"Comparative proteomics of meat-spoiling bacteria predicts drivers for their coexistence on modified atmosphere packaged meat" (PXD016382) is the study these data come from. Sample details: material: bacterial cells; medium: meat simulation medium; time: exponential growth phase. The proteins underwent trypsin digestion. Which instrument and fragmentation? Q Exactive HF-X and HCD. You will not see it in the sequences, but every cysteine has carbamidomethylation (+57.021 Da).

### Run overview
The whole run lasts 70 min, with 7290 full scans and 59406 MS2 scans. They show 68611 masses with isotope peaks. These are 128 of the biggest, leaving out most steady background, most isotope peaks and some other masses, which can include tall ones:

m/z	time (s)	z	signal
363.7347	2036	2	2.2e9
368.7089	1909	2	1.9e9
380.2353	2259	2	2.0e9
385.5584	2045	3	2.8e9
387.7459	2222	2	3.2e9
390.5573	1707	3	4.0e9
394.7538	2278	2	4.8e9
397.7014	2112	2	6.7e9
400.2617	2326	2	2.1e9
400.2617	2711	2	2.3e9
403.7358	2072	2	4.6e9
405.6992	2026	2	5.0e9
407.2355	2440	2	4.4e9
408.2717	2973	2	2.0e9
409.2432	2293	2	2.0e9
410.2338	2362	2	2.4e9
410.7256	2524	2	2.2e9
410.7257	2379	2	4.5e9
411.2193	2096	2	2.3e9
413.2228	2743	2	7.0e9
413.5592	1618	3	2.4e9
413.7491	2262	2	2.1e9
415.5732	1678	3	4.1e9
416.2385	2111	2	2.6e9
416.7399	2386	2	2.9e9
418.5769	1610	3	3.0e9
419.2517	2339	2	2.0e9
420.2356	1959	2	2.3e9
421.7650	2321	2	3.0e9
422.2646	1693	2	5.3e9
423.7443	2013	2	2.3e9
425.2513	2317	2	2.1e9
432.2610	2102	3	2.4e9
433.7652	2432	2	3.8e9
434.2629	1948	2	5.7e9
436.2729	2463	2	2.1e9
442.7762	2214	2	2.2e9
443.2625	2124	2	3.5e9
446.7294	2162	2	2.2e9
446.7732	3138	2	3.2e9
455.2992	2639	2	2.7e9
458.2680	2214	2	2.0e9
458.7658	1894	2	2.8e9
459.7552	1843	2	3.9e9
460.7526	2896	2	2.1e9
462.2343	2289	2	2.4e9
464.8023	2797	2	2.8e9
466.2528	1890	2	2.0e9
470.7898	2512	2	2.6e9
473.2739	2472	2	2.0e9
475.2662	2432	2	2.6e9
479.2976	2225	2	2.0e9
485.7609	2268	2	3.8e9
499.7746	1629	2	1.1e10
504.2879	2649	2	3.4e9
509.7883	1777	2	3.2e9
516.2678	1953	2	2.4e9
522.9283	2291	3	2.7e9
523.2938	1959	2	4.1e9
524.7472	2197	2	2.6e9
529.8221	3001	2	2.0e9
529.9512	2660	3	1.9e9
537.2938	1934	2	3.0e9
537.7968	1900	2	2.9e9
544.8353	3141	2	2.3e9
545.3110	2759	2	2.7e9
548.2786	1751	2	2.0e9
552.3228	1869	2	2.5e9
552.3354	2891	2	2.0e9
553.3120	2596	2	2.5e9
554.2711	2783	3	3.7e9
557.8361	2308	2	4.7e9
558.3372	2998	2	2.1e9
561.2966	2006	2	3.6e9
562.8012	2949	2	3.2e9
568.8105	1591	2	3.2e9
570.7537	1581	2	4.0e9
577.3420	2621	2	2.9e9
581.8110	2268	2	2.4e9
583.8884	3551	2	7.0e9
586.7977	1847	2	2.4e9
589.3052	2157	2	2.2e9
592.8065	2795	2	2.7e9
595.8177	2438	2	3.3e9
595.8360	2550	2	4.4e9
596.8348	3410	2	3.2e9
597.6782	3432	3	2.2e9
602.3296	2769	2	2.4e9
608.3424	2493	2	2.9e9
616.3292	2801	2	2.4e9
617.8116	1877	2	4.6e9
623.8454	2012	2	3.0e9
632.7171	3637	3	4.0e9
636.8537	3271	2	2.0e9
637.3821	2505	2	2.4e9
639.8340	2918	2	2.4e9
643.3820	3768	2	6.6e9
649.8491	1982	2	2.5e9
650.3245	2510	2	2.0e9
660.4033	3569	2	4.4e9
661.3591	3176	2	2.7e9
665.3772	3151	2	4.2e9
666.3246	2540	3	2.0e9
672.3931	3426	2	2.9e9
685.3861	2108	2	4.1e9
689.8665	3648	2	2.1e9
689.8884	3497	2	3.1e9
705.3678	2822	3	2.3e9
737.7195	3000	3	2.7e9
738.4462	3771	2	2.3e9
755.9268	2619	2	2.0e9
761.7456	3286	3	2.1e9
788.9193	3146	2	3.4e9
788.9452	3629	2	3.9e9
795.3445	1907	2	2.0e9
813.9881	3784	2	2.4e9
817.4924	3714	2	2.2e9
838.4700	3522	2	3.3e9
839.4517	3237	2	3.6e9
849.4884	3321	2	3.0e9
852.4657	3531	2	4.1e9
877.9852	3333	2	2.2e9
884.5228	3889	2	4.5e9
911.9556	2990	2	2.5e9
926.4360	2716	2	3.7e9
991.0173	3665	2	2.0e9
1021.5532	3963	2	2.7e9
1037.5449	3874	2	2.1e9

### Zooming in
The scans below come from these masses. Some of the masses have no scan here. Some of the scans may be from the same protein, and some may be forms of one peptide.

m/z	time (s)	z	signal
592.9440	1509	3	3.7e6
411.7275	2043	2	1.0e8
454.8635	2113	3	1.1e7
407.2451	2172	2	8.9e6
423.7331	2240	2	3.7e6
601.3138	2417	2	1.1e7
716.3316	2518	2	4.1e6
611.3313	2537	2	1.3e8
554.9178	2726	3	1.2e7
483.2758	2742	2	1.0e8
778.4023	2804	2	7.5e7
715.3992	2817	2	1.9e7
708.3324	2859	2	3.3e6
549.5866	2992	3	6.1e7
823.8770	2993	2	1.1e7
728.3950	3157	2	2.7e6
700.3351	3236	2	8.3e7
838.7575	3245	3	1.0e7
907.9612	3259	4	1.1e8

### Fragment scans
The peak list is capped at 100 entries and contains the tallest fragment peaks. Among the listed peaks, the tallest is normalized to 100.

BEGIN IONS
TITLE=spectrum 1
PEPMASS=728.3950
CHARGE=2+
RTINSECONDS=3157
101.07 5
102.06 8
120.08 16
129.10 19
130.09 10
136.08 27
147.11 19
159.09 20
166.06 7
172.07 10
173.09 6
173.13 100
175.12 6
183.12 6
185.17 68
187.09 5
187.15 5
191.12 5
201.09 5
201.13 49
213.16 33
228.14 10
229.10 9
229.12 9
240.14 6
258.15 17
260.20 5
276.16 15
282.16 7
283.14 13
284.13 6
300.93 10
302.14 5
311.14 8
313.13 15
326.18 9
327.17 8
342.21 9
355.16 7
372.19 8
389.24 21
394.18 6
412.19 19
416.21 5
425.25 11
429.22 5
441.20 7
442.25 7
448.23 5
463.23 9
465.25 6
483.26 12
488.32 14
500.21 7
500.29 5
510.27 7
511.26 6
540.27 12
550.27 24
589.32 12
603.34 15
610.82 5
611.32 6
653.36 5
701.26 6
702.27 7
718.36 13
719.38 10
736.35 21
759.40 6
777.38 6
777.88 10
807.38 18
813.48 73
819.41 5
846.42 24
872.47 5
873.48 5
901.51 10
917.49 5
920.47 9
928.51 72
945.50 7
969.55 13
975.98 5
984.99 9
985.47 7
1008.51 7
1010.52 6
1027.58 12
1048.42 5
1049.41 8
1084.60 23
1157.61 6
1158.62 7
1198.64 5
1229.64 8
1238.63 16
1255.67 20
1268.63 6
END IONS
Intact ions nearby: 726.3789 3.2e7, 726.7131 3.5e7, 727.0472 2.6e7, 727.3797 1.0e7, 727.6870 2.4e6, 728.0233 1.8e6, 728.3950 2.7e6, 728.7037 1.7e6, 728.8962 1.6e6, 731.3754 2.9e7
Potential peptides:
  SLGNGVDPIDVIEK, fairly confident, 90%
Ion assignments: 102.06 imm. E, 129.10 y1-H2O, 130.09 y1-NH3, 147.11 y1, 172.07 internal GN, 173.13 a2, 183.12 b2-H2O, 185.17 internal VI-CO, 201.13 b2, 213.16 internal VI, 229.10 internal GNG, 229.12 internal ID, 240.14 b3-H2O, 258.15 b3, 276.16 y2, 326.18 internal DPI, 342.21 internal VIE, 355.16 b4-NH3, 372.19 b4, 389.24 y3, 412.19 b5-NH3, 425.25 internal VDPI, 429.22 b5, 441.20 internal DPID, 488.32 y4, 510.27 b6-H2O, 603.34 y5, 813.48 y7, 928.51 y8, 1027.58 y9, 1084.60 y10, 1198.64 y11, 1255.67 y12

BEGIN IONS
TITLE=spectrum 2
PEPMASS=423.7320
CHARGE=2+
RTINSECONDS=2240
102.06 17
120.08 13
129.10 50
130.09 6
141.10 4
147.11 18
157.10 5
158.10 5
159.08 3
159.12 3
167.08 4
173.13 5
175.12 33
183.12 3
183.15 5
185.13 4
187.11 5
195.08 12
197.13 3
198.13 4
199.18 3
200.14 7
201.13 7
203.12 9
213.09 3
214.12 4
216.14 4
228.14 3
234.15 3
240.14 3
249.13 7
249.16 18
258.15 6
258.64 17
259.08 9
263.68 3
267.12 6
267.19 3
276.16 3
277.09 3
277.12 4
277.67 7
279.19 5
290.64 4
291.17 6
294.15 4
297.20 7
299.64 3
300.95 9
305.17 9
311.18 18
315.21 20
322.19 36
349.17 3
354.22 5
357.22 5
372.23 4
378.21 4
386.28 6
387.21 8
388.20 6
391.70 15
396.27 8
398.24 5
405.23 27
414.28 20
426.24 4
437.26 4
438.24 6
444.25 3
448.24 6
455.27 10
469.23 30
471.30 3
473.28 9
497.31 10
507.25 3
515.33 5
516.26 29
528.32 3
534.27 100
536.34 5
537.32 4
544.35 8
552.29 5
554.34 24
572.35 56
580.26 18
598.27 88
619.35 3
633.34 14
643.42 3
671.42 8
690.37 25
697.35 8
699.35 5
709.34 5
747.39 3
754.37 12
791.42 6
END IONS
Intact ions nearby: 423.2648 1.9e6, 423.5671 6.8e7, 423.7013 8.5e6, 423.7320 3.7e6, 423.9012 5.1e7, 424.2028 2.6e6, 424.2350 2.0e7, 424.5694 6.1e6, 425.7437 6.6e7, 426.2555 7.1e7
Potential peptides:
  VNFVPDR, leaning, 75%
  VNVFPDR, doubtful, 15%
Ion assignments for the first candidate: 120.08 imm. F, 158.10 y1-NH3, 175.12 y1, 214.12 b2, 387.21 y3, 633.34 y5, 747.39 y6
Probably mixed in: KSVVTGVEM[Oxidation]FR (3+), giving 216.14 b2, 315.21 b3, 322.19 y2, 414.28 b4, 469.23 y3, 515.33 b5, 572.35 b6, 598.27 y4, 671.42 b7, 697.35 y5, 754.37 y6

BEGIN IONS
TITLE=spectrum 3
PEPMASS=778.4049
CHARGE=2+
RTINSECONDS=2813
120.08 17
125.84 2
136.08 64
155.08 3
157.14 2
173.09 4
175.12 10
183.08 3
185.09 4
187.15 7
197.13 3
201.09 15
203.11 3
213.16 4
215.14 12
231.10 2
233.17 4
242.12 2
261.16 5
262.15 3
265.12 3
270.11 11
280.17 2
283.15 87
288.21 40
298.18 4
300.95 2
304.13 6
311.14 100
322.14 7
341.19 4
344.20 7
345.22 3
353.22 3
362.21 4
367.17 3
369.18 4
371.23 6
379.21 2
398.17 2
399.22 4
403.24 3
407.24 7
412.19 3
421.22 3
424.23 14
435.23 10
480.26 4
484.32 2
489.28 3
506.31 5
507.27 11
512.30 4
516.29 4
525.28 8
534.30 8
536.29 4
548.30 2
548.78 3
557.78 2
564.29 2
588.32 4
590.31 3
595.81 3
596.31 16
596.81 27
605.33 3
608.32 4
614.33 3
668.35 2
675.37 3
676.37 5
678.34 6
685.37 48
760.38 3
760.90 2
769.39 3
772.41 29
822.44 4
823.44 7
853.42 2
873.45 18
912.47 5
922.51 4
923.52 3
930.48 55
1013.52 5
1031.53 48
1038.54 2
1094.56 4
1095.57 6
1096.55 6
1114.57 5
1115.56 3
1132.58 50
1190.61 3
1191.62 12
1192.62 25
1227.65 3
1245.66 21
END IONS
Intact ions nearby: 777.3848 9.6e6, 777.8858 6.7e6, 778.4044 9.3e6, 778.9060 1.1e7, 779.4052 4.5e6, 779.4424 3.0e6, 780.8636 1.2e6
Potential peptides:
  YFLTTGTSPGQDLR, confident, 99%
Ion assignments: 120.08 imm. F, 136.08 imm. Y, 155.08 internal PG, 175.12 y1, 185.09 internal SP, 187.15 internal LT-CO, 197.13 internal LT-H2O, 203.11 internal TT, 215.14 internal LT, 233.17 internal FL-CO, 242.12 internal SPG, 261.16 internal FL, 283.15 a2, 288.21 y2, 311.14 b2, 344.20 internal FLT-H2O, 362.21 internal FLT, 398.17 internal PGQD, 403.24 y3, 424.23 b3, 507.27 b4-H2O, 525.28 b4, 557.78 y11-H2O++, 588.32 y5, 608.32 b5-H2O, 614.33 y12-H2O++, 668.35 y6-NH3, 685.37 y6, 772.41 y7, 853.42 b8-H2O, 873.45 y8, 912.47 y9-H2O, 930.48 y9, 1013.52 y10-H2O, 1031.53 y10, 1114.57 y11-H2O, 1115.56 y11-NH3, 1132.58 y11, 1227.65 y12-H2O, 1245.66 y12

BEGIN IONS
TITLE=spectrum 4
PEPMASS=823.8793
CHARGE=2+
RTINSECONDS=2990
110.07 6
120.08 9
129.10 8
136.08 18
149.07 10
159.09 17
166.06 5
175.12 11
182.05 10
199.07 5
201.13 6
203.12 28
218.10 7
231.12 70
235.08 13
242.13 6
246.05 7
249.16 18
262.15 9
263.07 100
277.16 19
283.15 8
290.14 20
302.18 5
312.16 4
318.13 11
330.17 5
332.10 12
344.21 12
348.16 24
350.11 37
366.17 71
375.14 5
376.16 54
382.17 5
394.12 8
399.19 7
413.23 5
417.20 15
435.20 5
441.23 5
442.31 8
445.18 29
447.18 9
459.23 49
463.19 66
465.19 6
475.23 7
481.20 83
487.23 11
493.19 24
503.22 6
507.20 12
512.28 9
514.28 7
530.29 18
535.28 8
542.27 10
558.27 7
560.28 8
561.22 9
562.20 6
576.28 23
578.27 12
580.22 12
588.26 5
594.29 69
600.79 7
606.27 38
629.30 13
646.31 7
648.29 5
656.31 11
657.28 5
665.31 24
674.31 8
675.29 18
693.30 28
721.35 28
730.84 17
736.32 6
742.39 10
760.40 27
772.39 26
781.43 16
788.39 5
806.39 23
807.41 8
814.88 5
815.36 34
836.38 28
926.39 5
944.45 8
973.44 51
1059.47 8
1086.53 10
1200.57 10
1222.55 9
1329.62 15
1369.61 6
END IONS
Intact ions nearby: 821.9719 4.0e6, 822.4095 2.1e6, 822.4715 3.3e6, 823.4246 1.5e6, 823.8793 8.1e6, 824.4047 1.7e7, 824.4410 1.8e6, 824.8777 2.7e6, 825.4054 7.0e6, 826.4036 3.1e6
Potential peptides:
  WMENIHDWCISR, confident, 99%
Ion assignments: 110.07 imm. H, 159.09 imm. W, 175.12 y1, 262.15 y2, 290.14 a2, 318.13 b2, 375.14 internal MEN, 447.18 b3, 487.23 y7++, 535.28 y4, 561.22 b4, 600.79 y9++, 646.31 a5, 656.31 y10-H2O++, 657.28 b5-NH3, 665.31 y10++, 674.31 b5, 693.30 b10++, 721.35 y5, 730.84 y11++, 814.88 precursor-H2O++, 815.36 precursor-NH3++, 836.38 y6, 926.39 b7, 973.44 y7, 1086.53 y8, 1200.57 y9, 1329.62 y10

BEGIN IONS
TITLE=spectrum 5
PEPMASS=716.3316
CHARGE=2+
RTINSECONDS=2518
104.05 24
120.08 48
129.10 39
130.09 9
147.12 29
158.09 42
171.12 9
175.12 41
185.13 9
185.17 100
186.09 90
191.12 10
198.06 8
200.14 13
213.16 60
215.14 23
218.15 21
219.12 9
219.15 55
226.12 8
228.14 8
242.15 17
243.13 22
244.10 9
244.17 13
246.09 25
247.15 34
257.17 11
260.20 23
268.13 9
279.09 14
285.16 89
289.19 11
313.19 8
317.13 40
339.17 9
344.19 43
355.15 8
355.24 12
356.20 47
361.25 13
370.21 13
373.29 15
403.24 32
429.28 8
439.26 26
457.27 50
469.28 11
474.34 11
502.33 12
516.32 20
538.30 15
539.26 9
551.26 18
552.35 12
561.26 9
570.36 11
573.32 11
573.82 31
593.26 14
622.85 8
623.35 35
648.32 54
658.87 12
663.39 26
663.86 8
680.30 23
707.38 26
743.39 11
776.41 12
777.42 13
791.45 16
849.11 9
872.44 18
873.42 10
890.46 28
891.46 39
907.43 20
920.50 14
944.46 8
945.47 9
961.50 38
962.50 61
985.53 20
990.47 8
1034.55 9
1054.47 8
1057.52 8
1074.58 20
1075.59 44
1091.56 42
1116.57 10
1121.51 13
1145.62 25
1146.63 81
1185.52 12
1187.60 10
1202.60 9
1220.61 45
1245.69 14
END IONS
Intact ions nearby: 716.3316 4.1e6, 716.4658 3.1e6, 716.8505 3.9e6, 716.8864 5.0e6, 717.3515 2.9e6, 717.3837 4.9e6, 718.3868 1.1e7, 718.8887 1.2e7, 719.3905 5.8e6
Potential peptides:
  FVMM[Oxidation]NIEGM[Oxidation]EAK, fairly confident, 90%
Ion assignments: 104.05 imm. M, 120.08 imm. F, 129.10 y1-H2O, 130.09 y1-NH3, 147.12 y1, 200.14 y2-H2O, 218.15 y2, 219.15 a2, 247.15 b2, 551.26 y5, 561.26 y10-CH4SO++, 593.26 y10++, 680.30 y6, 907.43 y8, 990.47 y9-CH4SO, 1054.47 y9, 1121.51 y10-CH4SO, 1185.52 y10

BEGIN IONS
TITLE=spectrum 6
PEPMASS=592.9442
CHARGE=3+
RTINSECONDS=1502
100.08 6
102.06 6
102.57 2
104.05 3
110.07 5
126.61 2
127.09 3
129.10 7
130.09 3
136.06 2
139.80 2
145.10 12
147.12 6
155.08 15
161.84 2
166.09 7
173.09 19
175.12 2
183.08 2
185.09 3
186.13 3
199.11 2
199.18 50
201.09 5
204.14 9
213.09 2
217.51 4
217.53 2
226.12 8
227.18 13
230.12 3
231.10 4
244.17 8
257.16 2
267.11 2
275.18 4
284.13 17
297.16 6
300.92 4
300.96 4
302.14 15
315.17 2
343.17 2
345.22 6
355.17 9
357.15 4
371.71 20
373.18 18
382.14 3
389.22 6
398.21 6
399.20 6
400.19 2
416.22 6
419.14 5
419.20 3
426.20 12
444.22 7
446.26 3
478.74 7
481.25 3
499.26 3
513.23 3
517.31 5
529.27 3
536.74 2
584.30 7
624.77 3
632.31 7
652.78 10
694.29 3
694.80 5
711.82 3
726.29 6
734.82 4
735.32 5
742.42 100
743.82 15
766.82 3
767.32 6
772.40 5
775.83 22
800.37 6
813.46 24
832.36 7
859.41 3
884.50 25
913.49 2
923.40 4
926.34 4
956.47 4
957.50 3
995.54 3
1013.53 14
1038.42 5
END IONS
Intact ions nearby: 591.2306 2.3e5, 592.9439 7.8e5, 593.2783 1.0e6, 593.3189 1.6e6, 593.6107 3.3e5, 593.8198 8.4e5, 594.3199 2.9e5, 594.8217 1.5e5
Potential peptides:
  IIVM[Oxidation]HEDGSM[Oxidation]NENAGK, confident, 99%
Ion assignments: 102.06 imm. E, 102.57 y2++, 104.05 imm. M, 110.07 imm. H, 129.10 y1-H2O, 130.09 y1-NH3, 147.12 y1, 186.13 y2-H2O, 199.18 a2, 204.14 y2, 227.18 b2, 257.16 y3-H2O, 275.18 y3, 382.14 internal HED, 389.22 y4, 632.31 y6, 652.78 y12++, 694.29 y13-CH4SO++, 694.80 b12++, 726.29 y13++, 743.82 y14-CH4SO++, 766.82 y14-H2O++, 767.32 y14-NH3++, 775.83 y14++, 800.37 y15-CH4SO++, 832.36 y15++, 923.40 y9, 1038.42 y10
Probably mixed in: ATEAAPQATTPK (2+), giving 173.09 b2, 244.17 y2, 302.14 b3, 345.22 y3, 373.18 b4, 444.22 b5, 517.31 y5, 742.42 y7, 813.46 y8, 884.50 y9

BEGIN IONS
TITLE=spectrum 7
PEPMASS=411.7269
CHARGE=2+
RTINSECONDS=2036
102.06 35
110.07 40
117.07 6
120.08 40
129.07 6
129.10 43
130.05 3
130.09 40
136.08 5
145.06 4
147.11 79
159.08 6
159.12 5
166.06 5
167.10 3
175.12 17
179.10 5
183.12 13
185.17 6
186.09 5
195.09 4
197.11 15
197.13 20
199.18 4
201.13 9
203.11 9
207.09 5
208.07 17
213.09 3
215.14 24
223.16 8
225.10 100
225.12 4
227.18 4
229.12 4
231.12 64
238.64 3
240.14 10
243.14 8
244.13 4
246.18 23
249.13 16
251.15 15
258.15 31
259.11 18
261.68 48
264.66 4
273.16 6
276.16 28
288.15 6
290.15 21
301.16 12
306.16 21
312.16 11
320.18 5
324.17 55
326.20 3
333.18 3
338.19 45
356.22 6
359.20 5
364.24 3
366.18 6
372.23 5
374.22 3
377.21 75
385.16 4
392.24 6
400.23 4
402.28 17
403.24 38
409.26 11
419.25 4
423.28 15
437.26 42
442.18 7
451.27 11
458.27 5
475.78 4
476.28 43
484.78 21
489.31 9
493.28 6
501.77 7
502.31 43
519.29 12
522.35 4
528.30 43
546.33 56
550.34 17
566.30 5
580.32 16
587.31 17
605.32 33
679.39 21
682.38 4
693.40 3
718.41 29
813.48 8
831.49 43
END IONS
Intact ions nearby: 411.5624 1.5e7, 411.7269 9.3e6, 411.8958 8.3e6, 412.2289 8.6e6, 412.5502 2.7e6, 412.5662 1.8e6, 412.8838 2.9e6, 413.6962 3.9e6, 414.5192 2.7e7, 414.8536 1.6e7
Potential peptides:
  EFGSGVVK, confident, 99%
Ion assignments: 102.06 a1, 120.08 imm. F, 129.10 y1-H2O, 130.09 y1-NH3, 147.11 y1, 246.18 y2, 249.13 a2, 259.11 b2-H2O, 264.66 y6-H2O++, 402.28 y4, 489.31 y5, 546.33 y6, 693.40 y7

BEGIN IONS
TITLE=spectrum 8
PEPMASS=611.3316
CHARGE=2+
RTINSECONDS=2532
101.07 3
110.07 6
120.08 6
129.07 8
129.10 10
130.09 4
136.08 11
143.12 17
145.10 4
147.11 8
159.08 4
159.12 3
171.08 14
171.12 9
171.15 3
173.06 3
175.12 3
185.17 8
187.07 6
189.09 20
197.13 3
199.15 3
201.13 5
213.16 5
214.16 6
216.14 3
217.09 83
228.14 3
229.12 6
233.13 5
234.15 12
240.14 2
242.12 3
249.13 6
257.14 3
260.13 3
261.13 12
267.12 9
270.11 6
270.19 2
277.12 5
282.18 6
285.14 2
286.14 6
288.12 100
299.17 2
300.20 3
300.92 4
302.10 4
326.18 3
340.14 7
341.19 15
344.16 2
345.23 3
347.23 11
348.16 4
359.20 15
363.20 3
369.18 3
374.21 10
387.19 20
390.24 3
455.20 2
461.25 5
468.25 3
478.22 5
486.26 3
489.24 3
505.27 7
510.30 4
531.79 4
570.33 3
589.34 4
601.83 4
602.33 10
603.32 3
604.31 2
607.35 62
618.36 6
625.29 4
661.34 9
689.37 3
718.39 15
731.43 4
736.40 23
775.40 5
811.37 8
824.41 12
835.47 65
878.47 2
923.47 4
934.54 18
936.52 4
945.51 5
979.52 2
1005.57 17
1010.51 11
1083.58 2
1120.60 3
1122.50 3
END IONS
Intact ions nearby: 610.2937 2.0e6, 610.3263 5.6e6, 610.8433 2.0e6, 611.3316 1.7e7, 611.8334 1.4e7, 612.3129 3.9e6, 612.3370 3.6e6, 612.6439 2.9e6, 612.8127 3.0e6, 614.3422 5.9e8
Potential peptides:
  TDAVVEPYLSK, confident, 99%
Ion assignments: 129.10 y1-H2O, 130.09 y1-NH3, 136.08 imm. Y, 143.12 internal AV-CO, 147.11 y1, 159.08 internal DA-CO, 171.12 internal AV, 171.15 internal VV-CO, 187.07 internal DA, 189.09 a2, 199.15 internal VV, 201.13 internal LS, 216.14 y2-H2O, 217.09 b2, 229.12 internal VE, 233.13 internal PY-CO, 234.15 y2, 260.13 a3, 261.13 internal PY, 270.11 b3-H2O, 270.19 internal AVV, 286.14 internal DAV, 288.12 b3, 326.18 internal VEP, 347.23 y3, 359.20 a4, 369.18 b4-H2O, 374.21 internal PYL, 387.19 b4, 461.25 internal PYLS, 468.25 b5-H2O, 486.26 b5, 489.24 internal VEPY, 510.30 y4, 589.34 y5-H2O, 602.33 precursor-H2O++, 607.35 y5, 718.39 y6-H2O, 736.40 y6, 835.47 y7, 934.54 y8, 1005.57 y9, 1120.60 y10
Probably mixed in: VLSVYGGSDIGR (2+), giving 175.12 y1, 213.16 b2, 300.20 b3, 345.23 y3, 604.31 y6, 661.34 y7, 824.41 y8, 923.47 y9, 1010.51 y10

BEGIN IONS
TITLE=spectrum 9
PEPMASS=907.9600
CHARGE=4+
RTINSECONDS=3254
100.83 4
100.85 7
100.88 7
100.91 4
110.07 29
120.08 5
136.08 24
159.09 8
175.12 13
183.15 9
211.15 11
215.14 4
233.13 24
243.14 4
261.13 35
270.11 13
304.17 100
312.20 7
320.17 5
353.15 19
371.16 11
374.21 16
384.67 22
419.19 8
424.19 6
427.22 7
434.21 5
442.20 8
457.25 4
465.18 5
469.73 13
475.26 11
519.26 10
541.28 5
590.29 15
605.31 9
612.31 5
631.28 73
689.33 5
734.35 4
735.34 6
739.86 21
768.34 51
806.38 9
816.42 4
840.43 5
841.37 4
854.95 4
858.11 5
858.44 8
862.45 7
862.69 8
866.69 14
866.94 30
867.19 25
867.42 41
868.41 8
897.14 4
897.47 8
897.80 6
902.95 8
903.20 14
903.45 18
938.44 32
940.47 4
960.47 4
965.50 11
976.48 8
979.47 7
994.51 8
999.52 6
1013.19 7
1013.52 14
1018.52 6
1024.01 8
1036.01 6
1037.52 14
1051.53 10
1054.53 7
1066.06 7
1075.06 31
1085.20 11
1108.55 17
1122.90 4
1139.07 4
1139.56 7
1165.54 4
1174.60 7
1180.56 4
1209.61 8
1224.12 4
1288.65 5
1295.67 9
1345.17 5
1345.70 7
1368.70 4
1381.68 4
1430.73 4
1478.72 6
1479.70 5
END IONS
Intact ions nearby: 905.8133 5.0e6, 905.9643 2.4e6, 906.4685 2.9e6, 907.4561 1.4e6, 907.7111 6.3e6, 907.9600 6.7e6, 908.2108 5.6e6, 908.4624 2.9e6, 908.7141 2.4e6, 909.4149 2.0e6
Potential peptides:
  YPLTDGSGFLEVATTRPETIPGDTAVAVHPDDER at M+2, confident, 98%
Ion assignments: 110.07 imm. H, 120.08 imm. F, 136.08 imm. Y, 175.12 y1, 183.15 internal PL-CO, 211.15 internal PL, 215.14 internal LT, 233.13 a2, 243.14 internal LE, 261.13 b2, 270.11 internal PGD, 304.17 y2, 312.20 internal PLT, 371.16 internal PGDT, 374.21 b3, 384.67 y6++, 419.19 y3, 427.22 internal PLTD, 434.21 y7++, 442.20 internal PGDTA, 457.25 b4-H2O, 465.18 internal HPDD, 469.73 y8++, 475.26 b4, 519.26 y9++, 590.29 b5, 605.31 y11++, 631.28 y5, 734.35 b7, 739.86 y14++, 768.34 y6, 816.42 y23+++, 854.95 b16++, 866.69 y33++++, 866.94 y33++++ 13C, 867.19 y33++++ 13C2, 897.14 y25+++, 897.47 y25+++ 13C, 902.95 precursor-H2O++++, 903.20 precursor-NH3++++, 903.45 precursor-NH3++++ 13C, 938.44 y8, 999.52 b29+++, 1013.19 y29+++, 1013.52 y29+++ 13C, 1018.52 b19++, 1037.52 y9, 1051.53 b10, 1066.06 b20-H2O++, 1075.06 b20++, 1085.20 y31+++, 1108.55 y10, 1122.90 y32+++, 1139.07 y21++, 1174.60 y22++, 1180.56 b11, 1209.61 y11, 1224.12 y23++, 1288.65 y24++, 1295.67 b25++, 1478.72 y14

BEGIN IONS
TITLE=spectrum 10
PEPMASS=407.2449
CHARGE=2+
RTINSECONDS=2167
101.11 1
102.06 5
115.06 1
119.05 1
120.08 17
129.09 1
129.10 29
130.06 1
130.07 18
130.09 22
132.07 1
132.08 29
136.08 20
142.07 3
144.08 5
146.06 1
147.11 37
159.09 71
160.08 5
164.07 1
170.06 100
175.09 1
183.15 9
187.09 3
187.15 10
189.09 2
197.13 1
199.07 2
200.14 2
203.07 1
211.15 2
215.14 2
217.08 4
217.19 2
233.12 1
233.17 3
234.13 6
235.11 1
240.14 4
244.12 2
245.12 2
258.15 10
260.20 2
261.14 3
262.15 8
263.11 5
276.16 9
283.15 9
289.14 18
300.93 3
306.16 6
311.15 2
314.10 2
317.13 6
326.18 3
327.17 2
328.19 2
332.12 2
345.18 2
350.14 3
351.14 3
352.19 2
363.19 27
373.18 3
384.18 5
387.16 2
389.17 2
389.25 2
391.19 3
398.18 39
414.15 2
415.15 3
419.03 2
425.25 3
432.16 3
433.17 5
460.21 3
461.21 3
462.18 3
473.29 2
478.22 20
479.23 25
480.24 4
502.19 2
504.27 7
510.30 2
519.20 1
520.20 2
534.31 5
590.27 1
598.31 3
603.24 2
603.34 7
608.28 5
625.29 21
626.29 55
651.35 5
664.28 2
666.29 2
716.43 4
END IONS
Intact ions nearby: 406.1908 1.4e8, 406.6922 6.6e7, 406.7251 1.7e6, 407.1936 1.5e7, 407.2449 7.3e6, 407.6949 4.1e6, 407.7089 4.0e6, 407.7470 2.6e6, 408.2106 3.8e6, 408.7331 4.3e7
Against scan 1, the neutral mass is about 642.30 Da lighter. Shared peaks include that scan's y1, y2, y3 and y5.
Potential peptides:
  PIDVIEK, leaning, 80%
  something unlisted, doubtful, 20%
Ion assignments: 101.11 imm. K, 102.06 imm. E, 129.10 y1-H2O, 130.09 y1-NH3, 147.11 y1, 183.15 a2, 211.15 b2, 258.15 y2-H2O, 276.16 y2, 326.18 b3, 389.25 y3, 425.25 b4, 603.34 y5, 716.43 y6

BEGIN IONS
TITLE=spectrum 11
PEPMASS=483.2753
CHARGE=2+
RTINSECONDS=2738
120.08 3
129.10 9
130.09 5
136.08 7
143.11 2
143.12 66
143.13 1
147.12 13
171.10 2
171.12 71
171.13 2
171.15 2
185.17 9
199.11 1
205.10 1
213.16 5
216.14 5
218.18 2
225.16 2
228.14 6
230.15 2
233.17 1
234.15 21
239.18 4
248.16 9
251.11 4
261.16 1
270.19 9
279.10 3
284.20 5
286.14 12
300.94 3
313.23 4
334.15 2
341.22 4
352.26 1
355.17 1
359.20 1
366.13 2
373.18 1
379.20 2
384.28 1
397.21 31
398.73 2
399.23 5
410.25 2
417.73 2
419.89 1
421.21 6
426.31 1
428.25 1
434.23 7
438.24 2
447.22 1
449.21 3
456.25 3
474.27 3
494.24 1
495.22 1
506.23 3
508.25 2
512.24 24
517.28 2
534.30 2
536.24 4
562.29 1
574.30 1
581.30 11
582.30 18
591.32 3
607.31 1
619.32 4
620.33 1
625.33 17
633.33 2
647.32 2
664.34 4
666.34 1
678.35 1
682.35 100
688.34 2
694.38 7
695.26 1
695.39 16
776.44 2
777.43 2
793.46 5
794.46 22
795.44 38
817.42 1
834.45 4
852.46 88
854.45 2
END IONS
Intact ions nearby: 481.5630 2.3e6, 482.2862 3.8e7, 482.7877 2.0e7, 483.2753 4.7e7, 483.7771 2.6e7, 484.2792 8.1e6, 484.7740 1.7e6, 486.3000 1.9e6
Potential peptides:
  LGLGLDYSK, confident, 99%
Ion assignments: 129.10 y1-H2O, 130.09 y1-NH3, 136.08 imm. Y, 143.12 a2, 147.12 y1, 171.12 b2, 216.14 y2-H2O, 228.14 internal GLG, 234.15 y2, 251.11 internal YS, 279.10 internal DY, 284.20 b3, 286.14 internal GLD, 313.23 a4, 341.22 b4, 379.20 y3-H2O, 397.21 y3, 399.23 internal LGLD, 417.73 y8-H2O++, 449.21 internal GLDY, 474.27 precursor-H2O++, 494.24 y4-H2O, 495.22 y4-NH3, 512.24 y4, 607.31 y5-H2O, 625.33 y5, 664.34 y6-H2O, 682.35 y6, 777.43 y7-H2O, 795.44 y7, 834.45 y8-H2O, 852.46 y8
Probably mixed in: AVVLFGETK (2+), giving 248.16 y2, 270.19 b3, 434.23 y4, 581.30 y5, 694.38 y6, 793.46 y7

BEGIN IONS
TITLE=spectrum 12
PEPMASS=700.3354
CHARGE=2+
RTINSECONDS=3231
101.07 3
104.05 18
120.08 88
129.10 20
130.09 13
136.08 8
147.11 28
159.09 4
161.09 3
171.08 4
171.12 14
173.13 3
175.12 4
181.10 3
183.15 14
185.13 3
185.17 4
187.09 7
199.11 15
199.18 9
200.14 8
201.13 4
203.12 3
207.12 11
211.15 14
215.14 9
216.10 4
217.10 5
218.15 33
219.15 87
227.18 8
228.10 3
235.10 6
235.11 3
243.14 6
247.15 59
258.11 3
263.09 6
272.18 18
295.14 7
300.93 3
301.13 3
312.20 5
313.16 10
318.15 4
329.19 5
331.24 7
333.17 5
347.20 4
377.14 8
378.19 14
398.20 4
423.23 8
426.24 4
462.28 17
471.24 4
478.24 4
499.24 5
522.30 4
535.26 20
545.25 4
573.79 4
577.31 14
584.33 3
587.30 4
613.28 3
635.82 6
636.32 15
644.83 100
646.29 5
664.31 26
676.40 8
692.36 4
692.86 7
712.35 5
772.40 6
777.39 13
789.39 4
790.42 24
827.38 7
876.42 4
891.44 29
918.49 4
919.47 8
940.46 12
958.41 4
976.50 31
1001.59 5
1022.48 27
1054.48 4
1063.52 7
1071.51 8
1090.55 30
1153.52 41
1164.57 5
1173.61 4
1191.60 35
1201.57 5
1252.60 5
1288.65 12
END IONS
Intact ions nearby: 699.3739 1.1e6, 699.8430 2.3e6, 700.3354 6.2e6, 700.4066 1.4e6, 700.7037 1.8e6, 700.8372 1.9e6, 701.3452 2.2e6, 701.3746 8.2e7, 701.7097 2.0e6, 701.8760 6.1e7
Against scan 5, the neutral mass is about 31.99 Da lighter. Recurring here: that scan's b2, y1 and y2. Moved by the same mass: that scan's y9 to 1022.48, y10 to 1153.52.
Potential peptides:
  FVMMNIEGMEAK, confident, 99%
Ion assignments: 104.05 imm. M, 120.08 imm. F, 129.10 y1-H2O, 130.09 y1-NH3, 147.11 y1, 200.14 y2-H2O, 201.13 y2-NH3, 215.14 internal IE-CO, 218.15 y2, 219.15 a2, 235.10 internal MM-CO, 243.14 internal IE, 247.15 b2, 263.09 internal MM, 329.19 y3-H2O, 347.20 y3, 377.14 internal MMN, 378.19 b3, 478.24 y4, 535.26 y5, 646.29 y6-H2O, 664.31 y6, 777.39 y7, 891.44 y8, 1022.48 y9, 1153.52 y10, 1252.60 y11

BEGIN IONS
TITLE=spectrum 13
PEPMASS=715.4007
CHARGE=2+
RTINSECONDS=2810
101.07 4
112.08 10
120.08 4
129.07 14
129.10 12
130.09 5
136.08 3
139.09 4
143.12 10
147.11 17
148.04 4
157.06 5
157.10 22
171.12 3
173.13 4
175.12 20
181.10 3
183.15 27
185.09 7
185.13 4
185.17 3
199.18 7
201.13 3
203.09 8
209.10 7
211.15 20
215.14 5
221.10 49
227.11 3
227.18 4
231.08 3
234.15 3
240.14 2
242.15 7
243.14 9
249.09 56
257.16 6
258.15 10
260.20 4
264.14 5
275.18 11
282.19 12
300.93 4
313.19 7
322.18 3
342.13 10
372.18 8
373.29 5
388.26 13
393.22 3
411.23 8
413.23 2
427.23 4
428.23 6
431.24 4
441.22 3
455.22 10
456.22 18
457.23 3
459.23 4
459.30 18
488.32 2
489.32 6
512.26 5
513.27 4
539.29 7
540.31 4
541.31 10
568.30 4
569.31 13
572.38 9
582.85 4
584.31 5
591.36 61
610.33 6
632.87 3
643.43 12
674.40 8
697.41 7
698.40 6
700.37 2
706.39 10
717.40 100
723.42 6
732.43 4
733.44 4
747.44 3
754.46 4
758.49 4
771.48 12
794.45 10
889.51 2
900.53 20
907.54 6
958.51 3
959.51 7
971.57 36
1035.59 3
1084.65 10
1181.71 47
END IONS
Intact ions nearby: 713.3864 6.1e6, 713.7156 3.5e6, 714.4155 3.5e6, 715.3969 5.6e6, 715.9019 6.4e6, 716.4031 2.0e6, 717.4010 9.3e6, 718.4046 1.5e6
Potential peptides:
  M[Oxidation]TPLAEQALALQK, confident, 99%
Ion assignments: 101.07 imm. Q, 129.10 y1-H2O, 130.09 y1-NH3, 147.11 y1, 183.15 internal PL-CO, 185.09 b2-CH4SO, 185.13 internal LA, 211.15 internal PL, 221.10 a2, 231.08 b2-H2O, 242.15 internal LQ, 249.09 b2, 257.16 y2-H2O, 258.15 y2-NH3, 275.18 y2, 282.19 internal PLA, 313.19 internal QAL, 388.26 y3, 411.23 internal PLAE, 431.24 a4, 441.22 b4-H2O, 459.23 b4, 459.30 y4, 512.26 b5-H2O, 539.29 internal PLAEQ, 572.38 y5, 582.85 y11-NH3++, 591.36 y11++, 610.33 internal PLAEQA, 632.87 y12-H2O++, 643.43 y6, 706.39 precursor-H2O++, 754.46 y7-NH3, 771.48 y7, 900.53 y8, 971.57 y9, 1084.65 y10, 1181.71 y11

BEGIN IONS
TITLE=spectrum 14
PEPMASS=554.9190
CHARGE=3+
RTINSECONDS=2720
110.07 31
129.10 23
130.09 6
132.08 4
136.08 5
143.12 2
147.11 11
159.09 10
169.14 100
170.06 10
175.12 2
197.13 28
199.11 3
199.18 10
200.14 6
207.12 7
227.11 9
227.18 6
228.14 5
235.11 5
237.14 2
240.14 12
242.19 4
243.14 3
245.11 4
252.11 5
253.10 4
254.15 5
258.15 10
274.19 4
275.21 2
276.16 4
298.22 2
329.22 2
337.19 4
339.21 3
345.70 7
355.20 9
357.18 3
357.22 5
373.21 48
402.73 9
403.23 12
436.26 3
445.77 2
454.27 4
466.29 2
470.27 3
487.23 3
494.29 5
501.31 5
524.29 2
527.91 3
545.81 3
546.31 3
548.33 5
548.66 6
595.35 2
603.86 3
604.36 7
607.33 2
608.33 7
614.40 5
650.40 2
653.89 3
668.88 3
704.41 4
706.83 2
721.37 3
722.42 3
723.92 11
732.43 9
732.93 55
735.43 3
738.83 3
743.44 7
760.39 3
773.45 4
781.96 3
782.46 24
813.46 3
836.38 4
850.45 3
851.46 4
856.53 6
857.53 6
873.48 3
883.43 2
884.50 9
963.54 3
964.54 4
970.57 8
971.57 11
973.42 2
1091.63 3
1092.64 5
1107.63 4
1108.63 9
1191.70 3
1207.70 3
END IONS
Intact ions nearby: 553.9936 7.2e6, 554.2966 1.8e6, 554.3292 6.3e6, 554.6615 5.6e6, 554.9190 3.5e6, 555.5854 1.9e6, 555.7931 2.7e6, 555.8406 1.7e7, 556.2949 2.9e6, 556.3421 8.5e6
Against scan 4, the neutral mass is about 15.99 Da heavier. Recurring here: scan 4's y1, y6 and y7++. Shifted by that mass, divided by the ion's charge: that scan's y11++ to 738.83.
Potential peptides:
  WM[Oxidation]ENIHDWCISR, fairly confident, 90%
Ion assignments: 110.07 imm. H, 159.09 imm. W, 175.12 y1, 487.23 y7++, 706.83 y11-CH4SO++, 738.83 y11++, 836.38 y6

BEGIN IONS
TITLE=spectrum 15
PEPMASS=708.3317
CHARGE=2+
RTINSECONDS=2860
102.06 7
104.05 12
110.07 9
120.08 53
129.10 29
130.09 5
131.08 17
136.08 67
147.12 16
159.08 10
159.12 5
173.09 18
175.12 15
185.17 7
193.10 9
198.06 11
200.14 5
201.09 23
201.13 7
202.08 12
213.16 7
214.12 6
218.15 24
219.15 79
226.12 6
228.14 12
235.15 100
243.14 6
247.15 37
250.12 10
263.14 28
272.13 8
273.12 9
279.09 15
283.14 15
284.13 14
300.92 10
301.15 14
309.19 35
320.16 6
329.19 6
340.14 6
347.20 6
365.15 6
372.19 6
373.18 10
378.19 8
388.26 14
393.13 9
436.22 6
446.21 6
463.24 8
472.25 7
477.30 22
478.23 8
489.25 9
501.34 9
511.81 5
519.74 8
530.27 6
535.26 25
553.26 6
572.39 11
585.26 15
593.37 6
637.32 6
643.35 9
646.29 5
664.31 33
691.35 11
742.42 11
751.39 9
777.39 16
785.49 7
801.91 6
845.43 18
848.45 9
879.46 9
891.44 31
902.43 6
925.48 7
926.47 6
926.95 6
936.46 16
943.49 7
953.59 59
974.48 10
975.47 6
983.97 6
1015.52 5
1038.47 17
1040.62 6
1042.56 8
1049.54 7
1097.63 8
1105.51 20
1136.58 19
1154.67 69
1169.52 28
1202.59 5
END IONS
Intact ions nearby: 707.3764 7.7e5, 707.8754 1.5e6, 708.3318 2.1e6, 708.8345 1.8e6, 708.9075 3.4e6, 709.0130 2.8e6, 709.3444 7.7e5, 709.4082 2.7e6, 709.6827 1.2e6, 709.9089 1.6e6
Against scan 5, this peptide measures about 16.00 Da lighter. Recurring here: that scan's b2, y1 and y2. Moved by the same mass: scan 5's y5 to 535.26, y6 to 664.31, y8 to 891.44, y9 to 1038.47, y10 to 1169.52.
Potential peptides:
  FVMM[Oxidation]NIEGMEAK, confident, 99%
Ion assignments: 102.06 imm. E, 104.05 imm. M, 120.08 imm. F, 129.10 y1-H2O, 130.09 y1-NH3, 147.12 y1, 200.14 y2-H2O, 201.13 y2-NH3, 218.15 y2, 219.15 a2, 247.15 b2, 329.19 y3-H2O, 347.20 y3, 378.19 b3, 393.13 internal MM[Oxidation]N, 519.74 y9++, 535.26 y5, 553.26 y10-CH4SO++, 585.26 y10++, 646.29 y6-H2O, 664.31 y6, 777.39 y7, 891.44 y8, 974.48 y9-CH4SO, 1038.47 y9, 1105.51 y10-CH4SO, 1169.52 y10
Probably mixed in: YVGGSPANVAIGLAK (2+), giving 263.14 b2, 320.16 b3, 388.26 y4, 501.34 y5, 572.39 y6, 845.43 b9, 953.59 y10, 1040.62 y11, 1154.67 y13

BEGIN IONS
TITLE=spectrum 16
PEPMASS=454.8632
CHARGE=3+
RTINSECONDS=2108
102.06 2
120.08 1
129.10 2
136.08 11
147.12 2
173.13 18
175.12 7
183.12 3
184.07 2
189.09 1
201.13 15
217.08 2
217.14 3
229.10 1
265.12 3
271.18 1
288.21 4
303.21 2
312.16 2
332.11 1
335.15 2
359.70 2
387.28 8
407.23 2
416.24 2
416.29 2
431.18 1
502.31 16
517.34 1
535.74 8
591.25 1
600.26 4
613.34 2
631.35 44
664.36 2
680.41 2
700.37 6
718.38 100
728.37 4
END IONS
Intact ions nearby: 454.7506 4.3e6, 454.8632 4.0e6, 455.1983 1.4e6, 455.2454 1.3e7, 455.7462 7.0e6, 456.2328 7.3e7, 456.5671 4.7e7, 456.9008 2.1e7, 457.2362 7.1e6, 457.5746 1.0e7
Potential peptides:
  YEGMDRFECR, fairly confident, 90%
Ion assignments: 120.08 imm. F, 136.08 imm. Y, 175.12 y1, 265.12 a2, 335.15 y2, 535.74 y8++, 591.25 y9-H2O++, 600.26 y9++

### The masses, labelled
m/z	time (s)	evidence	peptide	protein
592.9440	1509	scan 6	IIVM[Oxidation]HEDGSM[Oxidation]NENAGK	valS
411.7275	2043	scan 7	EFGSGVVK	valS
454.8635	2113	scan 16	YEGMDRFECR	valS
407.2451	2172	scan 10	PIDVIEK (uncertain)	valS, if the peptide is right
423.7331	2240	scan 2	VNFVPDR (uncertain)	valS, if the peptide is right
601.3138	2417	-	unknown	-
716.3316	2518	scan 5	FVMM[Oxidation]NIEGM[Oxidation]EAK	valS
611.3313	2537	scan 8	TDAVVEPYLSK	valS
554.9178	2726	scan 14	WM[Oxidation]ENIHDWCISR	valS
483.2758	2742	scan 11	LGLGLDYSK	valS
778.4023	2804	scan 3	YFLTTGTSPGQDLR	valS
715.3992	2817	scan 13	M[Oxidation]TPLAEQALALQK	valS
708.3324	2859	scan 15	FVMM[Oxidation]NIEGMEAK	valS
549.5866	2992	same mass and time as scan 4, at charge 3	WMENIHDWCISR	valS
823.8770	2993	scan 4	WMENIHDWCISR	valS
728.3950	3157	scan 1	SLGNGVDPIDVIEK	valS
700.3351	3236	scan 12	FVMMNIEGMEAK	valS
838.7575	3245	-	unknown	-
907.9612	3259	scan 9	YPLTDGSGFLEVATTRPETIPGDTAVAVHPDDER at M+2	valS

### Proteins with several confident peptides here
- Scans 1, 3, 4, 5, 6, 7, 8, 9, 11, 12, 13, 14, 15 and 16: 11 peptides of Valine--tRNA ligase (valS, A0A291C1F8). These scans cover residues 138-146, 208-241, 270-277, 298-323, 352-362, 368-380, 399-410, 527-540, 548-561 and 583-594 of its 879 residues. Scans 2 and 10 may belong here too.